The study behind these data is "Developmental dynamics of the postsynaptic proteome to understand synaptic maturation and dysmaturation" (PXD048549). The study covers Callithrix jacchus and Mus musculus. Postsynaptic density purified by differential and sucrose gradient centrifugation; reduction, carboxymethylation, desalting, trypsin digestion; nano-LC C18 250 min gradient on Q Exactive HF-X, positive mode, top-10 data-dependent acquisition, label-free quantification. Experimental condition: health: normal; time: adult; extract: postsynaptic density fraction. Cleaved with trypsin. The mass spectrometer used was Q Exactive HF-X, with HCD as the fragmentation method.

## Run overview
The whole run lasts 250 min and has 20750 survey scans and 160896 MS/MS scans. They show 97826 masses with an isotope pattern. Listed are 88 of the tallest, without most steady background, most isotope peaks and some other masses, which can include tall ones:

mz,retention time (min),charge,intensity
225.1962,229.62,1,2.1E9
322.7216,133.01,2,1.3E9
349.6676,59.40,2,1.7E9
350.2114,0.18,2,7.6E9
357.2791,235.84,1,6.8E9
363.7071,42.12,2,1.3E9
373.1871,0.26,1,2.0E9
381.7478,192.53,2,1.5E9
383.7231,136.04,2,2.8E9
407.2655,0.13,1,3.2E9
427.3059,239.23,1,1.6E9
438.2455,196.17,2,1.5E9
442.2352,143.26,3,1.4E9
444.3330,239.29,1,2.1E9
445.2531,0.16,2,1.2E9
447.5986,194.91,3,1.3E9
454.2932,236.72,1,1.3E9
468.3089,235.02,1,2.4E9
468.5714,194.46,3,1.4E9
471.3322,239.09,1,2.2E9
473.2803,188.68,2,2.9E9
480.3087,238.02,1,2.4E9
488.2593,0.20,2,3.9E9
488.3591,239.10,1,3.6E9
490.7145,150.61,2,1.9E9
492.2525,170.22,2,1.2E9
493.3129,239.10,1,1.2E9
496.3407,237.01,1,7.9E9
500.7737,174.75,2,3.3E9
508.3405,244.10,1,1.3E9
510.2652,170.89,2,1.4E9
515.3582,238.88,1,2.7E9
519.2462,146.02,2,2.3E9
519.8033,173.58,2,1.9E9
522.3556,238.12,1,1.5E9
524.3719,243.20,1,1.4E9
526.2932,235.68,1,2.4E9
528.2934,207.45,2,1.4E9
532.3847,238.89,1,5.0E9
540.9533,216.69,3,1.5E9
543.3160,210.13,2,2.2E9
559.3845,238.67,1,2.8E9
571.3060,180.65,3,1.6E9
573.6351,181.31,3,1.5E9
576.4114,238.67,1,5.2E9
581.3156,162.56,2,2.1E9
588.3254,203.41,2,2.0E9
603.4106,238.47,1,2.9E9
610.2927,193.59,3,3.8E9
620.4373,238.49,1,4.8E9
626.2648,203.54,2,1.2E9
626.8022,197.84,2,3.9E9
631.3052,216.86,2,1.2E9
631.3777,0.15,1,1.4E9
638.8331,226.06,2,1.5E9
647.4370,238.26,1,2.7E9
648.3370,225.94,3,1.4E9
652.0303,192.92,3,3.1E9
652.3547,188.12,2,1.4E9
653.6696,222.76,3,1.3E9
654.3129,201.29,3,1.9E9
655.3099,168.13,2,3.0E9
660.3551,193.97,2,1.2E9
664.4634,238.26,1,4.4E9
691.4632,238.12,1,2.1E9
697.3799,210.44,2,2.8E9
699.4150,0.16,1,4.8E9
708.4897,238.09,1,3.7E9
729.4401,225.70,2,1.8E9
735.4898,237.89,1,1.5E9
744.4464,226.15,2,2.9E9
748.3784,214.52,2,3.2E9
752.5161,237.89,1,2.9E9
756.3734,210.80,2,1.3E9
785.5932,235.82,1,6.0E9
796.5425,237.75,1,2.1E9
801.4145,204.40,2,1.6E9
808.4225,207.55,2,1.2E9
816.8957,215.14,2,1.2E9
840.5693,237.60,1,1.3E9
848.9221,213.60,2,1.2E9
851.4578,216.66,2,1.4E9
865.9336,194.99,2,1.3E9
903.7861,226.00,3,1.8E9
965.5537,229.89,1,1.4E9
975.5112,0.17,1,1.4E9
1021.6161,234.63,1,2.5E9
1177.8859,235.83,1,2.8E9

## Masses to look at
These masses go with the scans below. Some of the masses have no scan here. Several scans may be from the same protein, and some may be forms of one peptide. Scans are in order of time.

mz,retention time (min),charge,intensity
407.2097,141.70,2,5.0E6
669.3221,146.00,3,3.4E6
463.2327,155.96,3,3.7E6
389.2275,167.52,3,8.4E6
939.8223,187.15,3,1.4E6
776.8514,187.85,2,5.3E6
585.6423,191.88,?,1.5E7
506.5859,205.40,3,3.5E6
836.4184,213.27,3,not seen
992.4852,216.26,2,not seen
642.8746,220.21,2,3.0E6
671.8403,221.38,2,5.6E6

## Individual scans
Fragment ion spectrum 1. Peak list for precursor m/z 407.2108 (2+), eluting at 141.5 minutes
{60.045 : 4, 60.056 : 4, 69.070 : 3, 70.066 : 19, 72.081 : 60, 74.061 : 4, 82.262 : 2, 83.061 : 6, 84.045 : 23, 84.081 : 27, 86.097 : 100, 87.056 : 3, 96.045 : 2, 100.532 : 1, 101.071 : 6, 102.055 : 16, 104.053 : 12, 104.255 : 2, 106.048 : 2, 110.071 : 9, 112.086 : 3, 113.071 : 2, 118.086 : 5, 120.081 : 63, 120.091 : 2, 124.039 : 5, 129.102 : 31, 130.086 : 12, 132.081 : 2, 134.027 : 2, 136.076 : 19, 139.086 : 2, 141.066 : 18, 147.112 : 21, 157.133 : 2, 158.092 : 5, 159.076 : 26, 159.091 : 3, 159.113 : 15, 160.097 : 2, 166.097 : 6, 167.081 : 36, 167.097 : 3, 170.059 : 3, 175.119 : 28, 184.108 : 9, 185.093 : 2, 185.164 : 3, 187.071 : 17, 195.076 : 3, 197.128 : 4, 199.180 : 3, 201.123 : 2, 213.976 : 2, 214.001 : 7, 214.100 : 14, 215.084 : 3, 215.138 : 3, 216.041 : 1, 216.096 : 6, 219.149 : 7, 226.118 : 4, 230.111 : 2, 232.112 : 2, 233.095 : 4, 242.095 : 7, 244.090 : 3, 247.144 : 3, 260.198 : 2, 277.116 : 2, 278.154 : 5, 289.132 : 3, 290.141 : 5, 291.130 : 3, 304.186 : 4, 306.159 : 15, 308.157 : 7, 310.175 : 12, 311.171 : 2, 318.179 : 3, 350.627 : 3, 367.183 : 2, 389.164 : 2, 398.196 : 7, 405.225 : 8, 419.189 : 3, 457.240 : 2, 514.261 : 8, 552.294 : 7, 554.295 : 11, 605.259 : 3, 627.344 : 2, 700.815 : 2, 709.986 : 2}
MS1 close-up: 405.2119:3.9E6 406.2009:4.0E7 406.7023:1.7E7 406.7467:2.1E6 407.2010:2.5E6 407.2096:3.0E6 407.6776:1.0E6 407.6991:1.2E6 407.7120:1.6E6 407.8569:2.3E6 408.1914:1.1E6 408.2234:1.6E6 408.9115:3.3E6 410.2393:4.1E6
Explained peaks:
147.112 → y1 +K
310.175 → y2 +Y
457.240 → y3 +F
514.261 → y4 +G
627.344 → y5 +L
187.071 → b2 +GE
129.102 → y1-H2O
130.086 → y1-NH3
159.076 → a2
398.196 → p-H2O 2+
318.179 → int. LGF
84.045 → imm E-H2O
84.081 → imm K-NH3
86.097 → imm L/I
102.055 → imm E
120.081 → imm F
136.076 → imm Y
Rank 1: GELGFYK - probable

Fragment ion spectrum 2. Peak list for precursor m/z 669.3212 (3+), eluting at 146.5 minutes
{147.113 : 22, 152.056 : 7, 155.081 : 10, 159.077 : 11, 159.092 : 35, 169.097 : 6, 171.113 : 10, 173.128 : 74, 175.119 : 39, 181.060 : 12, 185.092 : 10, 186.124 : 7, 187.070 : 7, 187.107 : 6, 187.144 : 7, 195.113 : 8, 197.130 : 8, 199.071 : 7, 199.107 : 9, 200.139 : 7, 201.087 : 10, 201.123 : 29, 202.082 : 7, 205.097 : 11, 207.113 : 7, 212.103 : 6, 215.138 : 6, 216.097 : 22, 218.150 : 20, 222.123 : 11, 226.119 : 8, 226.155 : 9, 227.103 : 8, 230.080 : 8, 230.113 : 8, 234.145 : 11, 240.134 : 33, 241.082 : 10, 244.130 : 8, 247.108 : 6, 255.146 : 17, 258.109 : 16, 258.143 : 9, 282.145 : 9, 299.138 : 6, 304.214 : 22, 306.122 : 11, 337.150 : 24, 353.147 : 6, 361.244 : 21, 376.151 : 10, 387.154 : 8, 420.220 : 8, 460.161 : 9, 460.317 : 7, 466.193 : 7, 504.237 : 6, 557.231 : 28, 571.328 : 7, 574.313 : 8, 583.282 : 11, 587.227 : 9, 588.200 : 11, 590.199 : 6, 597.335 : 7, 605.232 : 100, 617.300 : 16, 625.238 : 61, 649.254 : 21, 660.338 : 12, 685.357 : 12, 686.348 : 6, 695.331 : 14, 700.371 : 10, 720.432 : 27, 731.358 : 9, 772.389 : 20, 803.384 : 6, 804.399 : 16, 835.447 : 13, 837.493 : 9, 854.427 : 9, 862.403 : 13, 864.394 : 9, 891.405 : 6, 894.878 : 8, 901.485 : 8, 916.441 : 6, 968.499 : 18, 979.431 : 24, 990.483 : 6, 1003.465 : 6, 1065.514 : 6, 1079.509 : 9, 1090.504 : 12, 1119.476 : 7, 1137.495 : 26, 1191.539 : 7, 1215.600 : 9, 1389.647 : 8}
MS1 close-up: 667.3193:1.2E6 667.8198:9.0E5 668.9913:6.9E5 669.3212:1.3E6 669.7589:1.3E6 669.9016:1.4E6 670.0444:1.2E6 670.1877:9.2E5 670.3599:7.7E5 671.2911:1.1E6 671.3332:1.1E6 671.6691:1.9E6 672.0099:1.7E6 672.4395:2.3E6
Explained peaks:
175.119 → y1 +R
571.328 → y5
700.371 → y6 +E
1389.647 → y13
695.331 → y13 2+
617.300 → b5
916.441 → b8 +PTT
1003.465 → b9 +S
1090.504 → b10 +S
1191.539 → b11 +T
159.092 → imm W
Rank 1: WSQ[Deamidated]TLPTTSSTDEGNPKR - likely or WSQTLPTTSSTDEGNPKR at M+1 - unlikely

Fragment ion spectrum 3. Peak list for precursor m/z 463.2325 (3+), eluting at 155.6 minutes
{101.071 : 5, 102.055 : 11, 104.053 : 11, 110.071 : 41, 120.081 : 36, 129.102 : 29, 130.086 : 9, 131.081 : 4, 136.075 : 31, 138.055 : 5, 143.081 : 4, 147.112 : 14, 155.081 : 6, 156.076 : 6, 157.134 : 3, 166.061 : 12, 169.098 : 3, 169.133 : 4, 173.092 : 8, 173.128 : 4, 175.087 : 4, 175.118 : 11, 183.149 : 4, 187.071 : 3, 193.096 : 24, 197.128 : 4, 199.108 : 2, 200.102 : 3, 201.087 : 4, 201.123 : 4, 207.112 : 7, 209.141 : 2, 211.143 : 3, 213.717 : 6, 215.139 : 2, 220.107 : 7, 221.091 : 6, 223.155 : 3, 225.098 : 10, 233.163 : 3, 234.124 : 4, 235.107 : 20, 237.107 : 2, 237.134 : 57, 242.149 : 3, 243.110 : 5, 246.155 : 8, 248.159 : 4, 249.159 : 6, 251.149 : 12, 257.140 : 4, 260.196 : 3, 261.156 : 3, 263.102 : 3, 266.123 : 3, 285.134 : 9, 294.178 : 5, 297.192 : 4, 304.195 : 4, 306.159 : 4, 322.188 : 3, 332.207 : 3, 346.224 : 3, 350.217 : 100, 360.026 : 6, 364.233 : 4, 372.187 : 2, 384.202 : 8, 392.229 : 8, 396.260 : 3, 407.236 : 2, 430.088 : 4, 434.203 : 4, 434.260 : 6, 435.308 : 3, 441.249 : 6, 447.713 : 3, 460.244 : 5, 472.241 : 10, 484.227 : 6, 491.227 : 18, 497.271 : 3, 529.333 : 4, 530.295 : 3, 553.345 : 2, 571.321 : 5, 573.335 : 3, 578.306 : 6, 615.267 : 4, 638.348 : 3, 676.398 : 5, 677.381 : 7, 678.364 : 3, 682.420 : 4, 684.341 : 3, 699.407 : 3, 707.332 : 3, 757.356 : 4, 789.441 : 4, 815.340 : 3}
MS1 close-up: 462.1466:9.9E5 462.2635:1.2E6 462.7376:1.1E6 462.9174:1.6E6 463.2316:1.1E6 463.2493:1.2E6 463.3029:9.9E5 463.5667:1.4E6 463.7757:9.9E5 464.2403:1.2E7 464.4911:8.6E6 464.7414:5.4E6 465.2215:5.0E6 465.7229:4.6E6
Explained peaks:
147.112 → y1 +K
261.156 → y2 +N
131.081 → y2 2+
460.244 → y4 +AQ
573.335 → y5 +L
266.123 → b2 +HQ
484.227 → b4 +AF
615.267 → b5 +M
815.340 → b7 +AE
129.102 → y1-H2O
130.086 → y1-NH3
372.187 → y3-NH3
491.227 → b9-H2O 2+
101.071 → imm Q
102.055 → imm E
104.053 → imm M
110.071 → imm H
120.081 → imm F
Rank 1: HQAFMAELAQNK - confident

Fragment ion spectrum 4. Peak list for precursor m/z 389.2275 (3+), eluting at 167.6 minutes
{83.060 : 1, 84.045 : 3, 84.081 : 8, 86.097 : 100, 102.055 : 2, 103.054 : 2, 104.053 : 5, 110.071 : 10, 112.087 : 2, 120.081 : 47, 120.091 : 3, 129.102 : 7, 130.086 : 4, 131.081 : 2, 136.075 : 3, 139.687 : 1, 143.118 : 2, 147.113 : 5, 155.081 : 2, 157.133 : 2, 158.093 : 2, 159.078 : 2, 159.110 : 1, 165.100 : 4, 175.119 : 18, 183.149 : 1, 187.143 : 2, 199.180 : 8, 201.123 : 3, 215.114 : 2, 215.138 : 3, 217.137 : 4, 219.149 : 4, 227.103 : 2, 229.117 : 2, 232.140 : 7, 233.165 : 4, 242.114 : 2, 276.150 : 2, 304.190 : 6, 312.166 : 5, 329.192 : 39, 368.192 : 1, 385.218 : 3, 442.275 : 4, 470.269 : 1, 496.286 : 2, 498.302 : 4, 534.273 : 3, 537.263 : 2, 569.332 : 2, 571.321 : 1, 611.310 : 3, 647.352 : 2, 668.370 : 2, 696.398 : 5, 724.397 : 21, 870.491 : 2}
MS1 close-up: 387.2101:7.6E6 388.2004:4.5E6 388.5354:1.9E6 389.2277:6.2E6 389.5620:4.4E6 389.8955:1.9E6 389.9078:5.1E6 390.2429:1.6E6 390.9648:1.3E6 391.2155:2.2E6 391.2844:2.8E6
Explained peaks:
175.119 → y1 +R
232.140 → y2 +G
329.192 → y3 +P
165.100 → y3 2+
442.275 → y4 +I
571.321 → y5 +E
668.370 → y6 +P
229.117 → b2 +ID
385.218 → b3 +R
498.302 → b4 +L
724.397 → b6 +PE
496.286 → b9 2+ +IPG
158.093 → y1-NH3
215.114 → y2-NH3
312.166 → y3-NH3
368.192 → b3-NH3
201.123 → a2
696.398 → a6
155.081 → int. PG
227.103 → int. PE
84.045 → imm E-H2O
86.097 → imm L/I
102.055 → imm E
112.087 → imm R-NH3
Rank 1: IDRLPEIPGR - confident

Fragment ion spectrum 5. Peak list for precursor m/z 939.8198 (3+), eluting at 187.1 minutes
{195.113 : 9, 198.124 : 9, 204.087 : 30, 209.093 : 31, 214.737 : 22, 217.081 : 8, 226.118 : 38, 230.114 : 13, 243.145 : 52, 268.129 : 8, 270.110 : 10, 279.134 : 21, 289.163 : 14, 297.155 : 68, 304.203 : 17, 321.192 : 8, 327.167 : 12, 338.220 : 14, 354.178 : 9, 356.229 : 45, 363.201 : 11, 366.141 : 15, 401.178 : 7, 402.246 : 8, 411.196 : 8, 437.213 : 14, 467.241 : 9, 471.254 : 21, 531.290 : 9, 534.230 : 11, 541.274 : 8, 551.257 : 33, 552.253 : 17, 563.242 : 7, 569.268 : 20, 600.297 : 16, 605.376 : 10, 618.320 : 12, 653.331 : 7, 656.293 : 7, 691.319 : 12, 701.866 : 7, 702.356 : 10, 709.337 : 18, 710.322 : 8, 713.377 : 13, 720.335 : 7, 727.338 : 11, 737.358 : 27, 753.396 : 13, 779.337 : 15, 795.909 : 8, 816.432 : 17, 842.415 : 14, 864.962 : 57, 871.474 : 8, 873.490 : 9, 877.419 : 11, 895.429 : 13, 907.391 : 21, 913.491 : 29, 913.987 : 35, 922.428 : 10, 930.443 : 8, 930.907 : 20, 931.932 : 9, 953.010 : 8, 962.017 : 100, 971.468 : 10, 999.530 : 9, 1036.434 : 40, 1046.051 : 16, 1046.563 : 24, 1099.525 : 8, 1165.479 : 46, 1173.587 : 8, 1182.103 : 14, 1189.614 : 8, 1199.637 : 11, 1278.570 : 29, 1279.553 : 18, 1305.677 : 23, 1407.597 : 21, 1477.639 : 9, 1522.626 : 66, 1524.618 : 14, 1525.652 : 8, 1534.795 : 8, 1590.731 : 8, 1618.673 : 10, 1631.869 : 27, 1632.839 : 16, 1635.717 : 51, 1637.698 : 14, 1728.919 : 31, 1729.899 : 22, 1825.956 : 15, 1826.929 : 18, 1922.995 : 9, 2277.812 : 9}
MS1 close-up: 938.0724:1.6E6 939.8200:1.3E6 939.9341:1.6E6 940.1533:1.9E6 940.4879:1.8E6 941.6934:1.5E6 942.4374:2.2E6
Explained peaks:
605.376 → y5
871.474 → y7 +HE
999.530 → y8 +Q
1199.637 → y10 +TV
1534.795 → y13 +PTH
1631.869 → y14 +P
816.432 → y14 2+
1728.919 → y15 +P
864.962 → y15 2+
1825.956 → y16 +P
913.491 → y16 2+
1922.995 → y17 +P
962.017 → y17 2+
1046.051 → y19 2+ +PA
1182.103 → y23 2+
327.167 → b4
569.268 → b7 +QGG
656.293 → b8 +S
727.338 → b9 +A
895.429 → b11 +PA
953.010 → y17-H2O 2+
1173.587 → y23-NH3 2+
437.213 → b5-H2O
551.257 → b7-H2O
709.337 → b9-H2O
710.322 → b9-NH3
877.419 → b11-H2O
541.274 → a7
297.155 → int. PAQ
354.178 → int. PAQG
363.201 → int. PAPP
411.196 → int. PAQGG
913.987 → y16 2+ isotope
Rank 1: SAPAQGGSAPAPPPPPTHTVQHEGFLLR - confident

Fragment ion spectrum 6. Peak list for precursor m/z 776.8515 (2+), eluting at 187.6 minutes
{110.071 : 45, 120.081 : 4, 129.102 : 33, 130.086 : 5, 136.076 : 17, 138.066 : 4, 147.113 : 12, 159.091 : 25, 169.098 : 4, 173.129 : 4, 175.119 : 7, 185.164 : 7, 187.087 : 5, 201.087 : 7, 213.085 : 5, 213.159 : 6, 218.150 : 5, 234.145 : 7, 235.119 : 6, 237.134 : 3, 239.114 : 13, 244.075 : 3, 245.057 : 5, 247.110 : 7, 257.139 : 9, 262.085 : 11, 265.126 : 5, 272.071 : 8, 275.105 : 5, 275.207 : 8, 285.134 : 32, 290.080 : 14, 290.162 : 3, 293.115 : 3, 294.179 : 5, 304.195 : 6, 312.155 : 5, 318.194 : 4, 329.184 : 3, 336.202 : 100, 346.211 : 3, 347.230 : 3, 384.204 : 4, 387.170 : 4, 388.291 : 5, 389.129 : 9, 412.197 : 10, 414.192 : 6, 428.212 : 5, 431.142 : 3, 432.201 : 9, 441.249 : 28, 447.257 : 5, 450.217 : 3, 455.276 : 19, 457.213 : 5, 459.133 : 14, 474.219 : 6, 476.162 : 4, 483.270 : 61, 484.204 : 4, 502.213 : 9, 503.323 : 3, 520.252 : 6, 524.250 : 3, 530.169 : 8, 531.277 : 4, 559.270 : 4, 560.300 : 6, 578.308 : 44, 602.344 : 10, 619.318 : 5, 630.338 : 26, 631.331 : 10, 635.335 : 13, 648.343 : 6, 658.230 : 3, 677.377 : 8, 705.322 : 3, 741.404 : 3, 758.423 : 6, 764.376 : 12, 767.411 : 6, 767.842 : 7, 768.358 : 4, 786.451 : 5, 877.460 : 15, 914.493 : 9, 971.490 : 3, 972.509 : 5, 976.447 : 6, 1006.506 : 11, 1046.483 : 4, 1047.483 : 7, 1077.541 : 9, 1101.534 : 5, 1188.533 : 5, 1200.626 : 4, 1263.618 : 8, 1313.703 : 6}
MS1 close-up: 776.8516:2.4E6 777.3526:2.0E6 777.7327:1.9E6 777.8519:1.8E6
Explained peaks:
147.113 → y1 +K
218.150 → y2 +A
346.211 → y3 +Q
447.257 → y4 +T
635.335 → y6 +ST
764.376 → y7 +E
877.460 → y8 +L
1006.506 → y9 +E
1077.541 → y10 +A
1263.618 → y11 +W
290.080 → b2 +QC[Carboxymethyl]
476.162 → b3 +W
129.102 → y1-H2O
130.086 → y1-NH3
329.184 → y3-NH3
531.277 → y5-NH3
272.071 → b2-H2O
459.133 → b3-NH3
530.169 → b4-NH3
658.230 → b5-H2O
262.085 → a2
767.842 → p-H2O 2+
159.091 → imm W
Rank 1: QC[Carboxymethyl]WAELESTTQAK - confident
Likely interfering peptide: HTLVEADIGIQAER (2+, m/z 776.41): y1 175.119, b2 239.114, y7 786.451, y9 972.509, y11 1200.626, y12 1313.703

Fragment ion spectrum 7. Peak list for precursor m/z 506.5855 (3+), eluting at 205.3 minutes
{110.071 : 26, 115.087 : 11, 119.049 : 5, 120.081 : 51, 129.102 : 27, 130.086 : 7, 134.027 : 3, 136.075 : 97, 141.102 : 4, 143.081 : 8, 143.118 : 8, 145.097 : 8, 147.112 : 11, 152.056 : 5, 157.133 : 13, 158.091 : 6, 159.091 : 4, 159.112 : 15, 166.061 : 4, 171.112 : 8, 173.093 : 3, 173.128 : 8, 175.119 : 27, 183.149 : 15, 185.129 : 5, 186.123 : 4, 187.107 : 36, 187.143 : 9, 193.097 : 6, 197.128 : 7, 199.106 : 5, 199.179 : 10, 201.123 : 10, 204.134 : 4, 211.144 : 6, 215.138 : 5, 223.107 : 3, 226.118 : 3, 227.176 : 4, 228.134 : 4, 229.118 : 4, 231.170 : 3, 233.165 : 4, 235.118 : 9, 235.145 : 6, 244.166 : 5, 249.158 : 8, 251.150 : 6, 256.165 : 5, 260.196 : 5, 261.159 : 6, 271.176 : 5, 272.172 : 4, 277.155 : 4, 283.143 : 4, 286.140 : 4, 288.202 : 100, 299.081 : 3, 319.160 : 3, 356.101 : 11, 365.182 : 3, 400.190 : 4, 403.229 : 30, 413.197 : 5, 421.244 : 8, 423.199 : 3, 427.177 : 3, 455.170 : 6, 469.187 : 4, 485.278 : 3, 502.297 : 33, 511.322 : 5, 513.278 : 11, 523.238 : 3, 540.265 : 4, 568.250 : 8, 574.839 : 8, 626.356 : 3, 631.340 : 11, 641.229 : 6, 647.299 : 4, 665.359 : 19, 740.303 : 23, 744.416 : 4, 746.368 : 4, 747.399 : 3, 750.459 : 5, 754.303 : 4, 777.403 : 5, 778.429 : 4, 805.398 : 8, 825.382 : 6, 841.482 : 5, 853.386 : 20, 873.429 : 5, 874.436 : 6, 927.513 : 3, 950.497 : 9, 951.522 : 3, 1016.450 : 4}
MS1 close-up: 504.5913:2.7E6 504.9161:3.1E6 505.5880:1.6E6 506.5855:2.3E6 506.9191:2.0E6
Explained peaks:
175.119 → y1 +R
288.202 → y2 +L
403.229 → y3 +D
502.297 → y4 +V
665.359 → y5 +Y
950.497 → y8 +GDL
455.170 → b4
568.250 → b5 +I
740.303 → b7 +GD
853.386 → b8 +L
1016.450 → b9 +Y
158.091 → y1-NH3
271.176 → y2-NH3
129.102 → a2
427.177 → a4
143.118 → int. IG-CO
171.112 → int. IG
201.123 → int. DL-CO
229.118 → int. DL
249.158 → int. LY-CO
251.150 → int. HI
277.155 → int. LY
286.140 → int. IGD
299.081 → int. C[Carboxymethyl]H
356.101 → int. GC[Carboxymethyl]H
423.199 → int. HIGD
469.187 → int. GC[Carboxymethyl]HI
110.071 → imm H
136.075 → imm Y
Rank 1: VGC[Carboxymethyl]HIGDLYVDLR - confident

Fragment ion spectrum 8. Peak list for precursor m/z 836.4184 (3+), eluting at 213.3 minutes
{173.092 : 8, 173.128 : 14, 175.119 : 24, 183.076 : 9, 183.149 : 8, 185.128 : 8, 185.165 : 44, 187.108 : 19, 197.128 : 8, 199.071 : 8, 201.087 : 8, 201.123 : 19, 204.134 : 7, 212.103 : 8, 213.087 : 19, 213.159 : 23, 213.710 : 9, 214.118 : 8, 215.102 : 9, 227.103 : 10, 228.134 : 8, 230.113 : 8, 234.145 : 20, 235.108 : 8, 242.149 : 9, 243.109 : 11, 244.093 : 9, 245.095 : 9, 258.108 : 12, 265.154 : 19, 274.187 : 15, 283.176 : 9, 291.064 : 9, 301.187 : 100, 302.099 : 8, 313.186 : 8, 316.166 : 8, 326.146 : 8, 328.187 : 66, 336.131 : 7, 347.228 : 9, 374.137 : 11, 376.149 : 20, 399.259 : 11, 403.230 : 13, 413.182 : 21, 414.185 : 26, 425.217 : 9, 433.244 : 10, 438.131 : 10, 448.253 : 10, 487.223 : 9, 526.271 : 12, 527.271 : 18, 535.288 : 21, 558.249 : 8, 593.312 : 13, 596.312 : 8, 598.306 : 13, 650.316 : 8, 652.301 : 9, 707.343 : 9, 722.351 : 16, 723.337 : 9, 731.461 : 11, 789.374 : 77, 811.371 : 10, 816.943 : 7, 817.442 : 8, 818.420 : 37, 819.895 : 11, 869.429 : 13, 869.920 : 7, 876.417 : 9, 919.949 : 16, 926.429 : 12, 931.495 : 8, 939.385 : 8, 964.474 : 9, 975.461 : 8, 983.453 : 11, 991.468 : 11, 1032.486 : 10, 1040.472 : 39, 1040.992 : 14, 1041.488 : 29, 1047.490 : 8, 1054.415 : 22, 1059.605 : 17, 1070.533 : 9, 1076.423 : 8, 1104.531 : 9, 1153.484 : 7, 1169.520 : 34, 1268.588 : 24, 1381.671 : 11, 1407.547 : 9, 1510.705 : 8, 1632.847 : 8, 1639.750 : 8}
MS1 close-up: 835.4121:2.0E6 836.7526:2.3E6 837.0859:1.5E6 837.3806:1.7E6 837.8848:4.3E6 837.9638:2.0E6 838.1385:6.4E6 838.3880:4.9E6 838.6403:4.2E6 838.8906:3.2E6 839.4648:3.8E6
Explained peaks:
175.119 → y1 +R
274.187 → y2 +V
403.230 → y3 +E
789.374 → y7
926.429 → y8 +H
983.453 → y9 +G
1040.472 → y10 +G
1169.520 → y11 +E
1268.588 → y12 +V
1381.671 → y13 +L
1510.705 → y14 +E
819.895 → y15 2+ +Q
869.429 → y16 2+ +V
919.949 → y17 2+ +T
1040.992 → y19 2+ +NQ
213.159 → b2 +VL
328.187 → b3 +D
811.371 → y15-NH3 2+
975.461 → y18-NH3 2+
1032.486 → y19-NH3 2+
185.165 → a2
244.093 → int. EGG
1041.488 → y19 2+ isotope
Rank 1: VLDVNQTVQELVEGGHPSSDEVR - confident

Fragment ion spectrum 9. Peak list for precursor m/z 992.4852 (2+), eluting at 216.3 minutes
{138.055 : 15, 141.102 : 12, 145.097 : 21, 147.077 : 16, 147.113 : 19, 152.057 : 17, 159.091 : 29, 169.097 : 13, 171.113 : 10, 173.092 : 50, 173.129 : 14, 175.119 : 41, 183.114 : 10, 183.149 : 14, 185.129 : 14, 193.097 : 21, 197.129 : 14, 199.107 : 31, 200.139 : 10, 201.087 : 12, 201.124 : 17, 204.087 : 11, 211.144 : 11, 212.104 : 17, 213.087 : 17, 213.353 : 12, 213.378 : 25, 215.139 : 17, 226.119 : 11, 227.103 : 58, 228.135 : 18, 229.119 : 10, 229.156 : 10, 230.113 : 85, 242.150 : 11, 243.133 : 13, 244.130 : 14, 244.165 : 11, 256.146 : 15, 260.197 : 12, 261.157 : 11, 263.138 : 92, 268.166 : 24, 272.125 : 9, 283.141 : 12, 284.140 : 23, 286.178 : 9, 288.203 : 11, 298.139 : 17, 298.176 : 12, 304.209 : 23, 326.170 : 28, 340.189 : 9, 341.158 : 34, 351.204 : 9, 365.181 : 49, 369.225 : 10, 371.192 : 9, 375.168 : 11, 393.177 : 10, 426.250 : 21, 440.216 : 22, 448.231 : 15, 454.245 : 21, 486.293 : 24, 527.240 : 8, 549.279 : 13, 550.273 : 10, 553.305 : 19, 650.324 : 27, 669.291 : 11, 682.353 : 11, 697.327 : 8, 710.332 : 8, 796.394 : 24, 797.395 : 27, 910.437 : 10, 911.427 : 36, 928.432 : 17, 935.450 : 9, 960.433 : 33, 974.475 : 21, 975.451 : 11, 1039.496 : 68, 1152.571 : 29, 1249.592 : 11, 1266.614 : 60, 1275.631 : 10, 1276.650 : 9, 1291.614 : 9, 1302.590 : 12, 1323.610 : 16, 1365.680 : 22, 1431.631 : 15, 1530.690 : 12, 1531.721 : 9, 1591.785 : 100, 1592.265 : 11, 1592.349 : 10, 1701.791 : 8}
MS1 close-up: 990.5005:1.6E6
Explained peaks:
175.119 → y1 +R
448.231 → y3 +SW
549.279 → y4 +T
650.324 → y5 +T
797.395 → y6 +F
911.427 → y7 +N
1039.496 → y8 +Q
1152.571 → y9 +I
1266.614 → y10 +N
1365.680 → y11 +V
1591.785 → y13 +PE
796.394 → y13 2+
173.092 → b2 +TA
230.113 → b3 +G
393.177 → b4 +Y
1249.592 → y10-NH3
212.104 → b3-H2O
375.168 → b4-H2O
928.432 → b9-NH3
145.097 → a2
365.181 → a4
326.170 → int. PEV
440.216 → int. PEVN
159.091 → imm W
Rank 1: TAGYPEVNIQNFTTSWR - confident

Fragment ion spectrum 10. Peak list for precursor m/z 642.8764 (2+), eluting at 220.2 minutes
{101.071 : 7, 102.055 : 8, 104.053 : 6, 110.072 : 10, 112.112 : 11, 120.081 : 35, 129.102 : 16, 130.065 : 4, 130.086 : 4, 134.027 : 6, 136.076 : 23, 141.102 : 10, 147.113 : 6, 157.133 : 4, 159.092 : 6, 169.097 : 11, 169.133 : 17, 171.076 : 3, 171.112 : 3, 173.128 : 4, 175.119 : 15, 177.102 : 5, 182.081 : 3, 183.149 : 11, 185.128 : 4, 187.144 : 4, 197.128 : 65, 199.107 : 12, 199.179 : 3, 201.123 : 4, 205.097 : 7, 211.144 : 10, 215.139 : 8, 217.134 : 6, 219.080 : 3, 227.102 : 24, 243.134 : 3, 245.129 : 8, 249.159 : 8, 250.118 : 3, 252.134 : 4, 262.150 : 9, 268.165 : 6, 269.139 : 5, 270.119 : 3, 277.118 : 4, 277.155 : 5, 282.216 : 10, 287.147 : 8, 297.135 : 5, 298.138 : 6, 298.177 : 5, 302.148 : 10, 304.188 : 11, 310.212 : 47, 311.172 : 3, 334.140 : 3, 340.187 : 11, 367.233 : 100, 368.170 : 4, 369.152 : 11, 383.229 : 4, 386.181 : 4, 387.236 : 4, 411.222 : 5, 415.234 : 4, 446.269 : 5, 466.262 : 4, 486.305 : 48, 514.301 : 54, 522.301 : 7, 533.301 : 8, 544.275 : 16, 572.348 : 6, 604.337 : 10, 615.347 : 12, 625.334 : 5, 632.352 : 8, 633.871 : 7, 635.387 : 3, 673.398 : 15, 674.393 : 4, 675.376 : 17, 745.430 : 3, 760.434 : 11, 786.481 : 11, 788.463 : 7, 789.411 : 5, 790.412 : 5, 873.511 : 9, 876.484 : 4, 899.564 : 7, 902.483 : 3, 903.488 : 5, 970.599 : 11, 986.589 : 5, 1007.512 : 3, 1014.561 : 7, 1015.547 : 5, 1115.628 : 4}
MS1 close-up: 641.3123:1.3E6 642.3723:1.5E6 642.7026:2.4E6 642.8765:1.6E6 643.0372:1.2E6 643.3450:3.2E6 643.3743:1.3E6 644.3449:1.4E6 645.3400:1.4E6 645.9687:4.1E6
Explained peaks:
175.119 → y1 +R
572.348 → y6
673.398 → y7 +T
786.481 → y8 +L
899.564 → y9 +L
970.599 → y10 +A
386.181 → b3 +QWA
297.135 → b2-H2O
368.170 → b3-H2O
369.152 → b3-NH3
101.071 → a1
287.147 → a2
633.871 → p-H2O 2+
159.092 → imm W
Rank 1: QWALLTGLVGAR - probable

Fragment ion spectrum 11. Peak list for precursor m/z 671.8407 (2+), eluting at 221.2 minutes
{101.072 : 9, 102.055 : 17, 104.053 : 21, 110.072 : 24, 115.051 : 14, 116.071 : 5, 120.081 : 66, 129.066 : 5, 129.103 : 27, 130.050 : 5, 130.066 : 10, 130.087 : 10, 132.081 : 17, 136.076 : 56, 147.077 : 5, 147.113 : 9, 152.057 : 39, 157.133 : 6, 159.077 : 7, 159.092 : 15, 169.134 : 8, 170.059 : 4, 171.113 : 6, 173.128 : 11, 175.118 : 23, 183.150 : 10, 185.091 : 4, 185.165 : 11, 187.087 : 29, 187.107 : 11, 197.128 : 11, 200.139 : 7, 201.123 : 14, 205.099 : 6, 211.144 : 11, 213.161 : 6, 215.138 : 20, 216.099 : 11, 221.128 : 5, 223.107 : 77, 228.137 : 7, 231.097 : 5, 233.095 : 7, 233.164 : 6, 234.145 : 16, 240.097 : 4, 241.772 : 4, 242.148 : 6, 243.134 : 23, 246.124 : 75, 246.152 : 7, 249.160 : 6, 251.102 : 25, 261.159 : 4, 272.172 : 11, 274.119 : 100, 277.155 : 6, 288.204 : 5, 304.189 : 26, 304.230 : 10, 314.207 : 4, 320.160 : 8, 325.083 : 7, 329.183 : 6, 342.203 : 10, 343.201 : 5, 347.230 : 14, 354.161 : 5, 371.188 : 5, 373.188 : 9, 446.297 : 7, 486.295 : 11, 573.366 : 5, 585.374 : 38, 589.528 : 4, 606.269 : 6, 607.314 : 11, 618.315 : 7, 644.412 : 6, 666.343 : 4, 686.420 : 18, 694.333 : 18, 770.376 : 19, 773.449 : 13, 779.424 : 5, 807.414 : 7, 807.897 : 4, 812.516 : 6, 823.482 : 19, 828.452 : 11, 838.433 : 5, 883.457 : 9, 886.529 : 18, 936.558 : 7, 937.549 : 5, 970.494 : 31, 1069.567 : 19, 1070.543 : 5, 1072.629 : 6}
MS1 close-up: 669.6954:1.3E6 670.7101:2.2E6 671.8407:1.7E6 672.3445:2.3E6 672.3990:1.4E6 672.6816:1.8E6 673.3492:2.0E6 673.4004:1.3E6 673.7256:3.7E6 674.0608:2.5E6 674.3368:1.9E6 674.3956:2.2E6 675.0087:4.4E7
Explained peaks:
147.113 → y1 +K
234.145 → y2 +S
347.230 → y3 +L
446.297 → y4 +V
607.314 → y5 +C[Carboxymethyl]
770.376 → y6 +Y
883.457 → y7 +L
970.494 → y8 +S
1069.567 → y9 +V
274.119 → b2 +SW
373.188 → b3 +V
129.103 → y1-H2O
130.087 → y1-NH3
246.124 → a2
136.076 → imm Y
159.092 → imm W
Rank 1: SWVSLYC[Carboxymethyl]VLSK - confident

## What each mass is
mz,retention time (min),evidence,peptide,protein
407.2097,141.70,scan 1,GELGFYK,SPTBN4
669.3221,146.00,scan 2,WSQ[Deamidated]TLPTTSSTDEGNPKR (uncertain),"SPTBN4, if the peptide is right"
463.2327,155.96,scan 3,HQAFMAELAQNK,SPTBN4
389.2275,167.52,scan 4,IDRLPEIPGR,SPTBN4
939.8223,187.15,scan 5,SAPAQGGSAPAPPPPPTHTVQHEGFLLR,SPTBN4
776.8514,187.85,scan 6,QC[Carboxymethyl]WAELESTTQAK,SPTBN4
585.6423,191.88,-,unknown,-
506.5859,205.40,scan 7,VGC[Carboxymethyl]HIGDLYVDLR,SPTBN4
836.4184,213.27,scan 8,VLDVNQTVQELVEGGHPSSDEVR,SPTBN4
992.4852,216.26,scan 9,TAGYPEVNIQNFTTSWR,SPTBN4
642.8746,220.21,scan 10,QWALLTGLVGAR,SPTBN4
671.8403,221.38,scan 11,SWVSLYC[Carboxymethyl]VLSK,SPTBN4

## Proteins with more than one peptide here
- Scans 1, 3, 4, 5, 6, 7, 8, 9, 10 and 11: 10 peptides of Spectrin beta chain (SPTBN4, A0A8I3W703). These scans cover residues 79-91, 195-211, 517-528, 932-954, 1341-1352, 1385-1397, 2187-2196, 2395-2422 and 2436-2453 of its 2559 residues. Scan 2 may belong here too.